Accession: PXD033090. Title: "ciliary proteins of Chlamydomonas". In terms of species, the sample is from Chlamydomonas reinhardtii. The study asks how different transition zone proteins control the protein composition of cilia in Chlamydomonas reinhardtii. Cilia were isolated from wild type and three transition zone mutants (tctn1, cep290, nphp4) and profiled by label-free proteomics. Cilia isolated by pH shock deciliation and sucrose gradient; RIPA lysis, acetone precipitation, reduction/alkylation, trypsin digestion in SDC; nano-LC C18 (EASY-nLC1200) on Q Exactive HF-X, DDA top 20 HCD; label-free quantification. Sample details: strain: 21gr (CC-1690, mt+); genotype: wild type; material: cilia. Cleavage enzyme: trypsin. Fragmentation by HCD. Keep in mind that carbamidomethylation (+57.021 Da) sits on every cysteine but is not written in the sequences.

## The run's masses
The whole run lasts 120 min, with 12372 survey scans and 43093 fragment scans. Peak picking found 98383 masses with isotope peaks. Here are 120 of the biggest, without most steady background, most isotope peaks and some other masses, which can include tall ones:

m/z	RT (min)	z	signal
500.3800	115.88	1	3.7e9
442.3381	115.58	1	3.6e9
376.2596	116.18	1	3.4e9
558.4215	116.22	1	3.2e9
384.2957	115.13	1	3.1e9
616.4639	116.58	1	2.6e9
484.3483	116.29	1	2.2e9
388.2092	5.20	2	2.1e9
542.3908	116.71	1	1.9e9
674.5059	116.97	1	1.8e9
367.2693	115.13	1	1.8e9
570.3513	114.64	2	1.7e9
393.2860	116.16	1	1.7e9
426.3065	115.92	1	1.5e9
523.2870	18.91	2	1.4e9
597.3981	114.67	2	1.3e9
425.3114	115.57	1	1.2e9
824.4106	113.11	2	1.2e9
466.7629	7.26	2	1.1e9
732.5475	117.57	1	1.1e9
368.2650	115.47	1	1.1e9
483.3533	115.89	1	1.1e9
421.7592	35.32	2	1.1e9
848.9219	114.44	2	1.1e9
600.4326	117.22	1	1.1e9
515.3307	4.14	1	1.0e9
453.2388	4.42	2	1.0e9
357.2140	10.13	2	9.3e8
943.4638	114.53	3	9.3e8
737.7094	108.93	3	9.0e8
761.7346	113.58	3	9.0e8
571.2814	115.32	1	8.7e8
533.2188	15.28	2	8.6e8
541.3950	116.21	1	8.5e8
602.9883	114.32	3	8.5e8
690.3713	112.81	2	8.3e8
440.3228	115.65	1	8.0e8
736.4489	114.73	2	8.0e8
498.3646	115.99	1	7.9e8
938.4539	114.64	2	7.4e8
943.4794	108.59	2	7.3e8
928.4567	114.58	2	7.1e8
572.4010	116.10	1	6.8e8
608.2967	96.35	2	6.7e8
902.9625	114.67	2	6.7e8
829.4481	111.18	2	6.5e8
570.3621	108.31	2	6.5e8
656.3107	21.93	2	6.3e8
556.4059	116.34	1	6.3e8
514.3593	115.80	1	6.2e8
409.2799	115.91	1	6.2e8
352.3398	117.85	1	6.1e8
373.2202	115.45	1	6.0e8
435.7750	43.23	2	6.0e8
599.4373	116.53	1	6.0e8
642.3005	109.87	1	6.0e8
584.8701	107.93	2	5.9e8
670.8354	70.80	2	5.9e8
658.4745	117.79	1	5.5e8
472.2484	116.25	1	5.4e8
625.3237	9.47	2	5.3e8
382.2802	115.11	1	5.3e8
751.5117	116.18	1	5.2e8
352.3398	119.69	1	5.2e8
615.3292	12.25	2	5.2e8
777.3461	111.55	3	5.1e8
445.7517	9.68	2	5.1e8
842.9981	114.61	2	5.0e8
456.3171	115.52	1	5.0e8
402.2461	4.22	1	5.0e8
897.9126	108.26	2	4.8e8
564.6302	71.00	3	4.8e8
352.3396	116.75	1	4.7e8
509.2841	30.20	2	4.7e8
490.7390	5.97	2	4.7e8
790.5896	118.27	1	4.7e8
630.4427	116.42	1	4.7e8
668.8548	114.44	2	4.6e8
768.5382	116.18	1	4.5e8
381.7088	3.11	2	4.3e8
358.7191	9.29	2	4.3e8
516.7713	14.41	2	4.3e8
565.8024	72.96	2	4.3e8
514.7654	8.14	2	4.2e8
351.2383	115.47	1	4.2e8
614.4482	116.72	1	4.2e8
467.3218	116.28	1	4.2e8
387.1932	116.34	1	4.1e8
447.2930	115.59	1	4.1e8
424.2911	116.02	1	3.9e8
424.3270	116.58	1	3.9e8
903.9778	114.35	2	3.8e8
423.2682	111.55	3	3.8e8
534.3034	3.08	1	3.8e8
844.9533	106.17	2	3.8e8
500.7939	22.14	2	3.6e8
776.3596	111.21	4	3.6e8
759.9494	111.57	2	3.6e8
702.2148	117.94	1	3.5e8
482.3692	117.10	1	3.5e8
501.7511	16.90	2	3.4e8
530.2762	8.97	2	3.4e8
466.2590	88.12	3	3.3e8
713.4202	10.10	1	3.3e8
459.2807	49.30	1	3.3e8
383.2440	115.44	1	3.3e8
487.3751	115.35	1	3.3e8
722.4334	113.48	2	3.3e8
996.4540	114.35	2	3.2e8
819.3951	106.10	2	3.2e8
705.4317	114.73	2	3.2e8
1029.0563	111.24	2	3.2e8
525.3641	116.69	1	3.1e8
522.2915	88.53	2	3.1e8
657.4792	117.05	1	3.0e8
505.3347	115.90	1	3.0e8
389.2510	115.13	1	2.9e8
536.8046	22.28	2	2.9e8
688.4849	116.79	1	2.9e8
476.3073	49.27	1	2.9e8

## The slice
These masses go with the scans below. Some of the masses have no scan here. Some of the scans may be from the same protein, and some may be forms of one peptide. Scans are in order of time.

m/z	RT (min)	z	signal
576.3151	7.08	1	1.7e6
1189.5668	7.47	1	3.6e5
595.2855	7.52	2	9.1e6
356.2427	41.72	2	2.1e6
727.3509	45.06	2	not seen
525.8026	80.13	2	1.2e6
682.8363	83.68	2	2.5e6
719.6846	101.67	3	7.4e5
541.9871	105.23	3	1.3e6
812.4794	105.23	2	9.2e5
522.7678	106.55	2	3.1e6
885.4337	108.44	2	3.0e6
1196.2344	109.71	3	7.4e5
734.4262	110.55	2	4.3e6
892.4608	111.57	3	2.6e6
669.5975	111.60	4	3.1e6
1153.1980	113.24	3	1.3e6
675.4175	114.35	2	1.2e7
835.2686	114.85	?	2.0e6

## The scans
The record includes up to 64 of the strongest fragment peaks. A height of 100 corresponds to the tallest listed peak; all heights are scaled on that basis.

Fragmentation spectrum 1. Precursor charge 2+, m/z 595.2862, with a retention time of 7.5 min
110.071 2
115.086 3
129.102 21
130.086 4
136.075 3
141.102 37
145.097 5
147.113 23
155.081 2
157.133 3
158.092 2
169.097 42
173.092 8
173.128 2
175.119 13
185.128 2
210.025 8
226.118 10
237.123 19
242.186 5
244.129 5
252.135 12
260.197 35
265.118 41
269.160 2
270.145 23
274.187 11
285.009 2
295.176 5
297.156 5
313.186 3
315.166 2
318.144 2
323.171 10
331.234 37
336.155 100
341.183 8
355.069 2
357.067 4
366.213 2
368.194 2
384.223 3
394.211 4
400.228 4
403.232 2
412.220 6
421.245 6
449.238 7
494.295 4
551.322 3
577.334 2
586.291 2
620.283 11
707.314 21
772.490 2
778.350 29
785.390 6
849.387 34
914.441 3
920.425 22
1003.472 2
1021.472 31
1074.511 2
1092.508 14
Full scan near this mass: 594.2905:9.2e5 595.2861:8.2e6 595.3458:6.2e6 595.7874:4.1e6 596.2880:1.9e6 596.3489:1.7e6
Putative IDs:
1) PATAAASGCEVR (confidence 99%)
Protein: Uncharacterized protein (CHLRE_03g212305v5, A0A2K3DZW8)
Marked peaks:
169.10 b2+
141.10 a2+
849.39 y8+
1021.47 y10+
778.35 y7+
270.15 b3+
920.43 y9+
707.31 y6+
1092.51 y11+
175.12 y1+
252.14 b3-H2O+
274.19 y2+
620.28 y5+
226.12 int ATA-H2O
323.17 b4-H2O+
341.18 b4+
173.09 int AT
412.22 b5+
244.13 int ATA
145.10 int AT-CO
394.21 b5-H2O+
384.22 a5+
313.19 a4+
155.08 int AT-H2O
158.09 y1-NH3+
1003.47 y10-H2O+
315.17 int ATAA
403.23 y3+

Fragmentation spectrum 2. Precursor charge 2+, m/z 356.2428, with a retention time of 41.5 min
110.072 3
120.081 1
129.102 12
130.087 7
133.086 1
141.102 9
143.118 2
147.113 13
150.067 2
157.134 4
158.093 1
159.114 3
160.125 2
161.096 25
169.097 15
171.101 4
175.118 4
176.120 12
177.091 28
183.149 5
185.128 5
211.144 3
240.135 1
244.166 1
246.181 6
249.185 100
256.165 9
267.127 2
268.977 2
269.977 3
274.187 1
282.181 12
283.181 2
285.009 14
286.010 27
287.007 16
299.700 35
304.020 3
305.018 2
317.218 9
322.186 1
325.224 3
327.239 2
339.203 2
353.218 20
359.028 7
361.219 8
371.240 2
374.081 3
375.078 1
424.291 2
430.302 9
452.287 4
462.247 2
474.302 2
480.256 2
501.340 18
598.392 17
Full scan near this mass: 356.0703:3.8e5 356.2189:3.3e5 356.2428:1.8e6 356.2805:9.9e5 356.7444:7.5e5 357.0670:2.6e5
Putative IDs:
1) LPAIAVK (confidence 95%)
Protein: Uncharacterized protein (CHLRE_03g212305v5, A0A2K3DZW8)
Marked peaks:
299.70 y6++
353.22 int PAIA
501.34 y5+
598.39 y6+
147.11 y1+
282.18 b3+
129.10 y1-H2O+
430.30 y4+
317.22 y3+
256.17 int AIA
130.09 y1-NH3+
246.18 y2+
183.15 a2+
452.29 int PAIAV
211.14 b2+

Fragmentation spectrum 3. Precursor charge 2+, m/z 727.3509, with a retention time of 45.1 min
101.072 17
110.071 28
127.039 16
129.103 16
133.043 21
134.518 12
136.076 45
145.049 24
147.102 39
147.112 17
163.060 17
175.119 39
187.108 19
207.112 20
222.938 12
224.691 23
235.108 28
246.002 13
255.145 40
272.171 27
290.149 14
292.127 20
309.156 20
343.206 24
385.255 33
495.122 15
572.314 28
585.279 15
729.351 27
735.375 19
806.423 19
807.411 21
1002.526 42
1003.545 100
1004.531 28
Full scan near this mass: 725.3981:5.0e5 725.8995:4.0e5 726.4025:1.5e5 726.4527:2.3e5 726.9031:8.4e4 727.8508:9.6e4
Putative IDs:
1) YAGCPVAYGTAAPR (confidence 99%)
Protein: Uncharacterized protein (CHLRE_03g212305v5, A0A2K3DZW8)
Marked peaks:
136.08 imm Y
1002.53 y10+
255.15 y2-NH3+
175.12 y1+
235.11 b2+
572.31 y6+
272.17 y2+
343.21 y3+
133.04 imm C(cam)
207.11 a2+
292.13 b3+
806.42 y8+
735.38 y7+

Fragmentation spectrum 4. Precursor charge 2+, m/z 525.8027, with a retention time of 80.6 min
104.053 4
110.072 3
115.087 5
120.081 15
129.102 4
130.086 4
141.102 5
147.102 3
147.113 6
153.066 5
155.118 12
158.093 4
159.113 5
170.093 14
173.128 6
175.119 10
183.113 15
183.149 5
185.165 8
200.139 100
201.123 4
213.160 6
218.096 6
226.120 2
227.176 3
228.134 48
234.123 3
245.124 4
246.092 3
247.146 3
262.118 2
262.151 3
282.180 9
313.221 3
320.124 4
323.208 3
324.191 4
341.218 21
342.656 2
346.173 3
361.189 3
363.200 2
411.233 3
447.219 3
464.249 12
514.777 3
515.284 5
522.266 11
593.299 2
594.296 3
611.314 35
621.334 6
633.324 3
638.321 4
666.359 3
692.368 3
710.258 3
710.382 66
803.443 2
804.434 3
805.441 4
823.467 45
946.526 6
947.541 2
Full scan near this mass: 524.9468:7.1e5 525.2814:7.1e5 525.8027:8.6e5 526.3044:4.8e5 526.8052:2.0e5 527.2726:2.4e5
Putative IDs:
1) NLIVFTTSR (confidence 99%)
Protein: Uncharacterized protein (CHLRE_03g212305v5, A0A2K3DZW8)
Marked peaks:
200.14 a2+
710.38 y6+
228.13 b2+
823.47 y7+
611.31 y5+
341.22 b3+
120.08 imm F
464.25 y4+
175.12 y1+
185.17 int IV-CO
213.16 int IV
324.19 b3-NH3+
245.12 y2-NH3+
158.09 y1-NH3+
262.15 y2+
323.21 b3-H2O+
447.22 y4-NH3+
346.17 y3-NH3+
247.15 int VF
313.22 a3+
692.37 y6-H2O+
227.18 int LI
363.20 y3+
593.30 y5-H2O+

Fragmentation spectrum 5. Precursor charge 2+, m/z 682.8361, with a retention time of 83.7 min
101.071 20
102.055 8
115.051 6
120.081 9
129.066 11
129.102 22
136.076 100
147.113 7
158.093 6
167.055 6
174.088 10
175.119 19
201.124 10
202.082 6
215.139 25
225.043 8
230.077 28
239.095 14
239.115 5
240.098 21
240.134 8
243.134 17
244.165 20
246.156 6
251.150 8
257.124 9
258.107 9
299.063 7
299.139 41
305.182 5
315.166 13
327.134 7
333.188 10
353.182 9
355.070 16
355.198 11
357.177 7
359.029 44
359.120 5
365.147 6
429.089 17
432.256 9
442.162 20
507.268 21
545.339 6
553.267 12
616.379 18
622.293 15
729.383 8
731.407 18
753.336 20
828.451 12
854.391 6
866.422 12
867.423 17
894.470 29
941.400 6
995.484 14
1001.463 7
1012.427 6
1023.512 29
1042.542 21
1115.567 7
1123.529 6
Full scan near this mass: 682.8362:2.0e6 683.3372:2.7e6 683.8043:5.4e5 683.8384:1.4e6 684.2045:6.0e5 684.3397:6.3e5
Putative IDs:
1) LEQQLMDFNAR (confidence 99%)
Protein: Uncharacterized protein (CHLRE_03g212305v5, A0A2K3DZW8)
Marked peaks:
215.14 a2+
507.27 y4+
101.07 imm Q
753.34 y6+
175.12 y1+
243.13 b2+
622.29 y5+
866.42 y7+
353.18 b3-H2O+
120.08 imm F
102.06 imm E
246.16 y2+
158.09 y1-NH3+
Further peaks fit a co-eluting peptide: GGDIEYDALVSAR, 2+, precursor 683.34. Ions: b2+ 115.05, b3+ 230.08, y3+ 333.19, y4+ 432.26, y5+ 545.34, y6+ 616.38, y7+ 731.41, y8+ 894.47, y9+ 1023.51

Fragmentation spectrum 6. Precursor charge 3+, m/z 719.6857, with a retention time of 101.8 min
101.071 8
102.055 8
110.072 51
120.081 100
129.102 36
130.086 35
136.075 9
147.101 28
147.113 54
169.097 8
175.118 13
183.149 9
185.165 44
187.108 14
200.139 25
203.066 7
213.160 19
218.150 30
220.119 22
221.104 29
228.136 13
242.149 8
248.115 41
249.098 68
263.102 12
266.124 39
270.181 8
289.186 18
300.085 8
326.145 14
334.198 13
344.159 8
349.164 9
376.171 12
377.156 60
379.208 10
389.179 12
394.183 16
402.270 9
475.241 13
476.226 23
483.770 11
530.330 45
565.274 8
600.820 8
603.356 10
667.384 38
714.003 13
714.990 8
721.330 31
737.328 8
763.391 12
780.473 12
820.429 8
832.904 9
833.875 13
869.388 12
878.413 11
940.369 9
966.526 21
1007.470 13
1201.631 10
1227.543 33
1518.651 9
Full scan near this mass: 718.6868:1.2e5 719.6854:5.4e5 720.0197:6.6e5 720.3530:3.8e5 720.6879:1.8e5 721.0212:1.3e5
Putative IDs:
1) QHQVFDSDSFGELHGALAAK (confidence 99%)
Protein: Uncharacterized protein (CHLRE_03g212305v5, A0A2K3DZW8)
Marked peaks:
120.08 imm F
249.10 b2-NH3+
377.16 b3-NH3+
147.11 y1+
110.07 imm H
530.33 y6+
248.12 b2-H2O+
266.12 b2+
667.38 y7+
129.10 y1-H2O+
130.09 y1-NH3+
218.15 y2+
200.14 y2-H2O+
476.23 b4-NH3+
966.53 y10+
289.19 y3+
394.18 b3+
334.20 y7++
714.00 parent-NH3+++
475.24 b4-H2O+
228.14 int QV
833.88 b15-H2O++
780.47 y8+
869.39 b16-H2O++
263.10 int FD
376.17 b3-H2O+
483.77 y10++
379.21 int LHGA
402.27 y4+
940.37 b8-NH3+
832.90 y16++
600.82 y12++
101.07 a1+
102.06 imm E
242.15 int GAL
737.33 b6-H2O+
203.07 int DS

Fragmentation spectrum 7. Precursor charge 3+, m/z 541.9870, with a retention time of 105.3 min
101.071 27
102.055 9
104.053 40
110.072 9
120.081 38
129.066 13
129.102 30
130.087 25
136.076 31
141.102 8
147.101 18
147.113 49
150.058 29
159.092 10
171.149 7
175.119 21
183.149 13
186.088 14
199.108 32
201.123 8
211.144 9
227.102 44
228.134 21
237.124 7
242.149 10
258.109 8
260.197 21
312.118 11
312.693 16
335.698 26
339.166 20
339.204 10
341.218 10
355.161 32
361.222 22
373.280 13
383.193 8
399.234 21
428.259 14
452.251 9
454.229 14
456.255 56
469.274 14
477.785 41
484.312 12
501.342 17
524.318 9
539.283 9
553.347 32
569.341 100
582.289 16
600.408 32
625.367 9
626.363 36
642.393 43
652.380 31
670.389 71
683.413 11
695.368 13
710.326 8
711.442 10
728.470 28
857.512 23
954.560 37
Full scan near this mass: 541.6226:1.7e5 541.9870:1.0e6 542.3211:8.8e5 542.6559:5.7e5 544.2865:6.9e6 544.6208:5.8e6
Putative IDs:
1) RLEGLTPEQVQLLK (confidence 99%)
Protein: Uncharacterized protein (CHLRE_03g212305v5, A0A2K3DZW8)
Marked peaks:
569.34 b5+
670.39 b6+
456.26 b4+
147.11 y1+
227.10 int PE
642.39 a6+
477.79 y8++
954.56 y8+
600.41 y5+
355.16 int PEQ
199.11 int TP
652.38 b6-H2O+
129.10 y1-H2O+
728.47 y6+
101.07 imm Q
335.70 b6++
130.09 y1-NH3+
857.51 y7+
399.23 b3+
260.20 y2+
228.13 int QV
501.34 y4+
582.29 int PEQVQ
469.27 y8-NH3++
428.26 a4+
454.23 int PEQV
695.37 int PEQVQL
373.28 y3+
484.31 y4-NH3+
242.15 int QL
341.22 int VQL
711.44 y6-NH3+
102.06 imm E
258.11 int EQ

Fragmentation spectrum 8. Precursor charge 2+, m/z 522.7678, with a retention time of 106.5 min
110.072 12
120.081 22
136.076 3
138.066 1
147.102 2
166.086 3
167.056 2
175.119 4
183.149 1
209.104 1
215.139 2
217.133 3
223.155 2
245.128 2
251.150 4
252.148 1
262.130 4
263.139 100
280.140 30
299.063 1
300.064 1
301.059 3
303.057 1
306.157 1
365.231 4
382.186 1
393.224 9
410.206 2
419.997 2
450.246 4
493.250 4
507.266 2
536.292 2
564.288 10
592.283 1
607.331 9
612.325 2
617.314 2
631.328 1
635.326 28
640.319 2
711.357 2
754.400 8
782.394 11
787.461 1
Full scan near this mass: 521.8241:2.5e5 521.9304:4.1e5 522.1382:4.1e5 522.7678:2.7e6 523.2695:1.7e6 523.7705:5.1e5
Putative IDs:
1) AAHLGGGAFPF (confidence 99%)
Protein: Uncharacterized protein (CHLRE_03g212305v5, A0A2K3DZW8)
Marked peaks:
263.14 y2+
280.14 b3+
635.33 b8+
120.08 imm F
110.07 imm H
782.39 b9+
564.29 b7+
393.22 b4+
607.33 a8+
754.40 a9+
450.25 b5+
262.13 b3-H2O+
251.15 int HL
365.23 a4+
166.09 y1+
507.27 b6+
410.21 y3+
536.29 a7+
223.16 int HL-CO
245.13 y2-H2O+
617.31 b8-H2O+
252.15 a3+
209.10 int AH

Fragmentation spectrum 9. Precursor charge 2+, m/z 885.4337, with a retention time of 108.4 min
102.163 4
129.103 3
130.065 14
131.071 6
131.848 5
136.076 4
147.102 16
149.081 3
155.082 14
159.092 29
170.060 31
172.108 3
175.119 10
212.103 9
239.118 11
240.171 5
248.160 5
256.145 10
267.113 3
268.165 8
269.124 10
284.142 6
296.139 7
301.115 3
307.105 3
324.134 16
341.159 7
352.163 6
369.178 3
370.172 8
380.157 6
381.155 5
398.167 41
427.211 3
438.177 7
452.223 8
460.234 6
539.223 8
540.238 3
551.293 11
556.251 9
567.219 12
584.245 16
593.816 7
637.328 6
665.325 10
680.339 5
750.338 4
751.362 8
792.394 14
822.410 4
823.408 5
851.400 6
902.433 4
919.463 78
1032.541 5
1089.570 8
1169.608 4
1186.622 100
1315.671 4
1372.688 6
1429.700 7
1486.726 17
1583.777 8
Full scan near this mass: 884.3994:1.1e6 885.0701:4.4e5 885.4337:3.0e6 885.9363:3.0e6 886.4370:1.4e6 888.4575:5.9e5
Putative IDs:
1) WPGGGEPGLPAAEVYNR (confidence 99%)
Protein: Uncharacterized protein (CHLRE_03g212305v5, A0A2K3DZW8)
Marked peaks:
1186.62 y11+
919.46 y8+
398.17 int PGGGE
159.09 imm W
1486.73 y15+
584.25 b6+
792.39 y16++
155.08 int PG
551.29 y4+
269.12 int PGGG
175.12 y1+
256.15 a2+
556.25 a6+
212.10 int PGG
268.17 int PGL
1089.57 y10+
452.22 y3+
1583.78 y16+
341.16 b3+
593.82 y11++
1429.70 y14+
284.14 b2+
851.40 b9+
460.23 y8++
1372.69 y13+
1032.54 y9+
823.41 a9+
680.34 y5+
136.08 imm Y
902.43 y8-NH3+
1169.61 y11-NH3+
822.41 y7+
1315.67 y12+
301.12 int GGGE
369.18 int PAAE

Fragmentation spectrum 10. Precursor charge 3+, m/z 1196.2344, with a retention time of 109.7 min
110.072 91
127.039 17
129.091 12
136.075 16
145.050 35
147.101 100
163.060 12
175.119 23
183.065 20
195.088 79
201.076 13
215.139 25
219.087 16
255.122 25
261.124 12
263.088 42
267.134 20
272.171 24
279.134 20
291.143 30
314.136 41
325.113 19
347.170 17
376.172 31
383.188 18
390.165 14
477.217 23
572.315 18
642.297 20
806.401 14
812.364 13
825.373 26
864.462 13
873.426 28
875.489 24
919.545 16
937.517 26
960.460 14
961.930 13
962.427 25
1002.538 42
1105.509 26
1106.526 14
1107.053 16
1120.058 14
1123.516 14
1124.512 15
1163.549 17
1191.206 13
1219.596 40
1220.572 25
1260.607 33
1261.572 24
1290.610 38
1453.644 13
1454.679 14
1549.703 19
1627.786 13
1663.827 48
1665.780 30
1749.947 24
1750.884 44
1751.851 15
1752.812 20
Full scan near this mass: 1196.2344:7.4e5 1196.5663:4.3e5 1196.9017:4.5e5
Putative IDs:
1) HGHGTAAAAVSYHPYEWSPLYAGCPVAYGTAAPR with an M+1 precursor (confidence 90%)
Protein: Uncharacterized protein (CHLRE_03g212305v5, A0A2K3DZW8)
Marked peaks:
110.07 imm H
195.09 b2+
1663.83 y16+
1750.88 y17+
1002.54 y10+
314.14 b3-H2O+
1219.60 y12+
1290.61 y13+
1260.61 b13+
873.43 b10+
825.37 b16++
1105.51 b12-H2O+
962.43 b18++ M+1
272.17 y2+
175.12 y1+
572.32 y6+
1163.55 y21++
136.08 imm Y
1124.51 b12+ M+1
960.46 b11+
806.40 y8+
1106.53 y20-NH3++
390.17 int PYE
1123.52 b12+
1627.79 y31++
961.93 b18++
261.12 int PY

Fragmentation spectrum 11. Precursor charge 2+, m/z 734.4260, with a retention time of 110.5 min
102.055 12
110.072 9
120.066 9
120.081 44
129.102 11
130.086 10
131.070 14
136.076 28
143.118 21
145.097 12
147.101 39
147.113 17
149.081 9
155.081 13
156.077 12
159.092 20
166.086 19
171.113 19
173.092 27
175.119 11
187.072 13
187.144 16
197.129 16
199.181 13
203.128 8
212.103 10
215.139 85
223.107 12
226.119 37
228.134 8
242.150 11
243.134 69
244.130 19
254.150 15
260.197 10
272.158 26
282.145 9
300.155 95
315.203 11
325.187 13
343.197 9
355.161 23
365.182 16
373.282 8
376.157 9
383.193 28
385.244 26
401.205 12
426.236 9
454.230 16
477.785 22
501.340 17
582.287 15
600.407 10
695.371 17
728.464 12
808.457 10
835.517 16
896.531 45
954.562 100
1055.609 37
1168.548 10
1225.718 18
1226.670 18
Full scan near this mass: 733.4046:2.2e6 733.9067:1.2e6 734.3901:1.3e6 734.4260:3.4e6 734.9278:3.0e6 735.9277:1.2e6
Compared with scan 7, this peptide measures about 156.10 Da lighter. Shared peaks include scan 7's y1+, y2+, y3+, y4+, y5+, y6+, y8+ and y8++. Moved by the same mass: scan 7's b3+ to 243.13 (b2+ here), b4+ to 300.16 (b3+ here).
Putative IDs:
1) LEGLTPEQVQLLK (confidence 99%)
Protein: Uncharacterized protein (CHLRE_03g212305v5, A0A2K3DZW8)
Marked peaks:
954.56 y8+
300.16 b3+
215.14 a2+
243.13 b2+
1055.61 y9+
272.16 a3+
355.16 int PEQ
477.79 y8++
143.12 int GL-CO
171.11 int GL
1225.72 y11+
695.37 int PEQVQL
501.34 y4+
147.11 y1+
454.23 int PEQV
582.29 int PEQVQ
187.07 int EG
401.21 int EGLT
102.06 imm E
728.46 y6+
129.10 y1-H2O+
242.15 int QL
130.09 y1-NH3+
600.41 y5+
260.20 y2+
282.15 b3-H2O+
228.13 int QV
373.28 y3+

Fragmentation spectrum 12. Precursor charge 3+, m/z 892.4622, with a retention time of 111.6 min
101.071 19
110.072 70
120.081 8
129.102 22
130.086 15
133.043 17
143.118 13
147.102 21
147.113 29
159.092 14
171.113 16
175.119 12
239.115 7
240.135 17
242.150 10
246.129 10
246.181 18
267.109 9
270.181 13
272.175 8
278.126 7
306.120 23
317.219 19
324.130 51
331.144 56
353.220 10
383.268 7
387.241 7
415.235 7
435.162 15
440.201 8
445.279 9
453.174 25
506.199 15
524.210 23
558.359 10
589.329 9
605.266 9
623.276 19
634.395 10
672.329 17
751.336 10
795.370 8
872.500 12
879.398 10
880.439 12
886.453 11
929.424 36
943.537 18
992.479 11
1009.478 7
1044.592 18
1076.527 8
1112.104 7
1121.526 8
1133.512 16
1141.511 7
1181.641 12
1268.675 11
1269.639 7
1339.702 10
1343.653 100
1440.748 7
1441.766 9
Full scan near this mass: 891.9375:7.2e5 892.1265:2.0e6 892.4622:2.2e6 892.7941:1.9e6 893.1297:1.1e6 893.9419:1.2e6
Putative IDs:
1) EGHEAVQQLELTASHTAWQLQAVK with an M+1 precursor (confidence 99%)
Protein: Uncharacterized protein (CHLRE_03g212305v5, A0A2K3DZW8)
Marked peaks:
110.07 imm H
324.13 b3+
147.11 y1+
453.17 b4+
306.12 b3-H2O+
524.21 b5+
129.10 y1-H2O+
101.07 imm Q
623.28 b6+
317.22 y3+
246.18 y2+
1044.59 y9+
943.54 y8+
171.11 int AV
435.16 b4-H2O+
130.09 y1-NH3+
506.20 b5-H2O+
159.09 imm W
143.12 int AV-CO
872.50 y7+
1181.64 y10+
1268.68 y11+
886.45 parent-NH3+++
992.48 b9+
751.34 b7+
879.40 b8+
242.15 int QL
1339.70 y12+
558.36 y5+
605.27 b6-H2O+
445.28 y4+
267.11 int HE
440.20 b8++
1121.53 b10+
1440.75 y13+
239.12 int HT

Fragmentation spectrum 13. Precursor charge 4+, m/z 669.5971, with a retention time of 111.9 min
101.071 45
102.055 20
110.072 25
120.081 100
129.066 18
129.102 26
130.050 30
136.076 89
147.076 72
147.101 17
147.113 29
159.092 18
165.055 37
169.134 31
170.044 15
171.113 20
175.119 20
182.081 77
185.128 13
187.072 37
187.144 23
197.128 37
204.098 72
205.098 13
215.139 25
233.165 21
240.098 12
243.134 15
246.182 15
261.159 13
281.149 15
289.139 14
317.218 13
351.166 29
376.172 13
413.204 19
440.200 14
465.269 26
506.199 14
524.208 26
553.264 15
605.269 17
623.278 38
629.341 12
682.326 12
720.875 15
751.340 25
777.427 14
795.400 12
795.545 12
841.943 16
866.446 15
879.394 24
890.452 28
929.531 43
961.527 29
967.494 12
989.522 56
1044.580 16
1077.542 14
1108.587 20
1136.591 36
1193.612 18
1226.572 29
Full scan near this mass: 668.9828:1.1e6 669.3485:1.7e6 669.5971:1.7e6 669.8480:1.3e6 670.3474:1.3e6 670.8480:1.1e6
Putative IDs:
1) EGHEAVQQLELTASHTAWQLQAVK with an M+1 precursor (confidence 99%)
Protein: Uncharacterized protein (CHLRE_03g212305v5, A0A2K3DZW8)
Marked peaks:
101.07 imm Q
623.28 b6+
187.07 b2+
147.11 y1+
129.10 y1-H2O+
524.21 b5+
751.34 b7+
110.07 imm H
879.39 b8+
102.06 a1+
159.09 imm W
605.27 b6-H2O+
841.94 y15++
1044.58 y9+
720.88 y13++
246.18 y2+
506.20 b5-H2O+
440.20 b8++
777.43 y14++
317.22 y3+
376.17 b7++

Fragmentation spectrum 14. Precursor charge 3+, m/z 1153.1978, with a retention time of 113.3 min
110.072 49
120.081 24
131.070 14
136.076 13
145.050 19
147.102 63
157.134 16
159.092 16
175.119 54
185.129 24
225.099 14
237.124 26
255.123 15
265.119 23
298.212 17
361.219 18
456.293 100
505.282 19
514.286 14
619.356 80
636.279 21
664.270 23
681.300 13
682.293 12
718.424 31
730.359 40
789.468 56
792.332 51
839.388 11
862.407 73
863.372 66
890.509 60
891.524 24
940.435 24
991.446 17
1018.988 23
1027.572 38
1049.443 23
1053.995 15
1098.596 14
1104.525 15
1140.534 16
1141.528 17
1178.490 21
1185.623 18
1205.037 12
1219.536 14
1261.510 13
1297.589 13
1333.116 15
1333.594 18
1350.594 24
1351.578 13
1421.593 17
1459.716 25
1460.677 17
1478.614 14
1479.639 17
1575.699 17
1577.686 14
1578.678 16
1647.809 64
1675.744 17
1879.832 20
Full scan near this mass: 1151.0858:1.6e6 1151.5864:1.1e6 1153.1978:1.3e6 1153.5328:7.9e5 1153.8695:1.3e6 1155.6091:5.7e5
Putative IDs:
1) TYFDHQAWETAAGVGFTDGGCSAHTAVYPALR with an M+1 precursor (confidence 99%)
Protein: Uncharacterized protein (CHLRE_03g212305v5, A0A2K3DZW8)
Marked peaks:
456.29 y4+
619.36 y5+
863.37 b7+
890.51 y8+
789.47 y7+
175.12 y1+
792.33 b6+
110.07 imm H
730.36 y14++
1027.57 y9+
718.42 y6+
237.12 a2+
1459.72 y14+
120.08 imm F
185.13 int AL
940.44 y18++
1350.59 b11+
664.27 b5+
1049.44 b8+
265.12 b2+
636.28 a5+
1178.49 b9+
505.28 y9-H2O++
1185.62 y11+
1421.59 b12+
1578.68 b14+ M+1
159.09 imm W
157.13 int AL-CO
1333.12 y26++
1054.00 y21++
1098.60 y10+
1478.61 b13+
514.29 y9++
1577.69 b14+
1261.51 b10-H2O+
1297.59 y25++
136.08 imm Y

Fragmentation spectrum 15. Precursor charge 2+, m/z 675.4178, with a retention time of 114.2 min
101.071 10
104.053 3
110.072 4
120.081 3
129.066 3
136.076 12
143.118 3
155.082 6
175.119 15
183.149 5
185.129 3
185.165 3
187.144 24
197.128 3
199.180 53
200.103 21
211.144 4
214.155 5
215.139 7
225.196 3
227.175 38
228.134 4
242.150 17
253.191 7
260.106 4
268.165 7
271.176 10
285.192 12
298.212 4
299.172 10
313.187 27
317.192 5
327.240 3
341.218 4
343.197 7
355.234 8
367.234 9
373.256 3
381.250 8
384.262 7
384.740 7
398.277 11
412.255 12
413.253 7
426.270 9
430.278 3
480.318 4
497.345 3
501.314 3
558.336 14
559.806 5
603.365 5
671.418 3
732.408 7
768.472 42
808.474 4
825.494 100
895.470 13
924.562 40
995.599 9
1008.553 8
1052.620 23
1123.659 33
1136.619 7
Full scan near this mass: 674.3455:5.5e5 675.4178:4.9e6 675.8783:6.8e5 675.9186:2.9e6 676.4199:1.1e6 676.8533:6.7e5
Putative IDs:
1) LLAGAVGPLGALAAR (confidence 99%)
Protein: Uncharacterized protein (CHLRE_03g212305v5, A0A2K3DZW8)
Marked peaks:
825.49 y9+
199.18 a2+
768.47 y8+
924.56 y10+
227.18 b2+
1123.66 y13+
313.19 int LAGA
1052.62 y12+
200.10 int AGA
242.15 int LAG
175.12 y1+
558.34 y6+
398.28 a5+
299.17 int AGAV
101.07 int AG-CO
426.27 b5+
995.60 y11+
367.23 int VGPL
355.23 b4+
384.74 y8++
413.25 y9++
268.17 int GPL
155.08 int GP
317.19 y3+
183.15 int PL-CO
808.47 y9-NH3+
228.13 int GAV
298.21 b3+
211.14 int PL
671.42 y7+
501.31 y5+
185.13 int LA
430.28 y4+
129.07 int AG
327.24 a4+

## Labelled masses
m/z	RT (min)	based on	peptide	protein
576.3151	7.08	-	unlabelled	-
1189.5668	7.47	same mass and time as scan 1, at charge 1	PATAAASGCEVR	Uncharacterized protein (A0A2K3DZW8)
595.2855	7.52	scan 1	PATAAASGCEVR	Uncharacterized protein (A0A2K3DZW8)
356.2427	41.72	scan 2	LPAIAVK	Uncharacterized protein (A0A2K3DZW8)
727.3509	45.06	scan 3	YAGCPVAYGTAAPR	Uncharacterized protein (A0A2K3DZW8)
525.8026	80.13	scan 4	NLIVFTTSR	Uncharacterized protein (A0A2K3DZW8)
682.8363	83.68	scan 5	LEQQLMDFNAR	Uncharacterized protein (A0A2K3DZW8)
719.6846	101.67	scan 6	QHQVFDSDSFGELHGALAAK	Uncharacterized protein (A0A2K3DZW8)
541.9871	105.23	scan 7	RLEGLTPEQVQLLK	Uncharacterized protein (A0A2K3DZW8)
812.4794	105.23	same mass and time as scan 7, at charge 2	RLEGLTPEQVQLLK	Uncharacterized protein (A0A2K3DZW8)
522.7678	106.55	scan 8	AAHLGGGAFPF	Uncharacterized protein (A0A2K3DZW8)
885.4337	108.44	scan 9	WPGGGEPGLPAAEVYNR	Uncharacterized protein (A0A2K3DZW8)
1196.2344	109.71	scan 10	HGHGTAAAAVSYHPYEWSPLYAGCPVAYGTAAPR with an M+1 precursor	Uncharacterized protein (A0A2K3DZW8)
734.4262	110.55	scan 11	LEGLTPEQVQLLK	Uncharacterized protein (A0A2K3DZW8)
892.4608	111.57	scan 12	EGHEAVQQLELTASHTAWQLQAVK with an M+1 precursor	Uncharacterized protein (A0A2K3DZW8)
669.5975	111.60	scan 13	EGHEAVQQLELTASHTAWQLQAVK with an M+1 precursor	Uncharacterized protein (A0A2K3DZW8)
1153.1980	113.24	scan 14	TYFDHQAWETAAGVGFTDGGCSAHTAVYPALR with an M+1 precursor	Uncharacterized protein (A0A2K3DZW8)
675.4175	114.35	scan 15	LLAGAVGPLGALAAR	Uncharacterized protein (A0A2K3DZW8)
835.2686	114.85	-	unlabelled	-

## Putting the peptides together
- Scans 1, 2, 3, 4, 5, 6, 7, 8, 9, 10, 11, 12, 13, 14 and 15: 14 peptides of Uncharacterized protein (CHLRE_03g212305v5, A0A2K3DZW8). These scans cover residues 225-238, 245-255, 343-349, 508-522, 605-638, 657-668, 711-742, 747-755, 778-814, 872-882 and 890-913 of its 931 residues.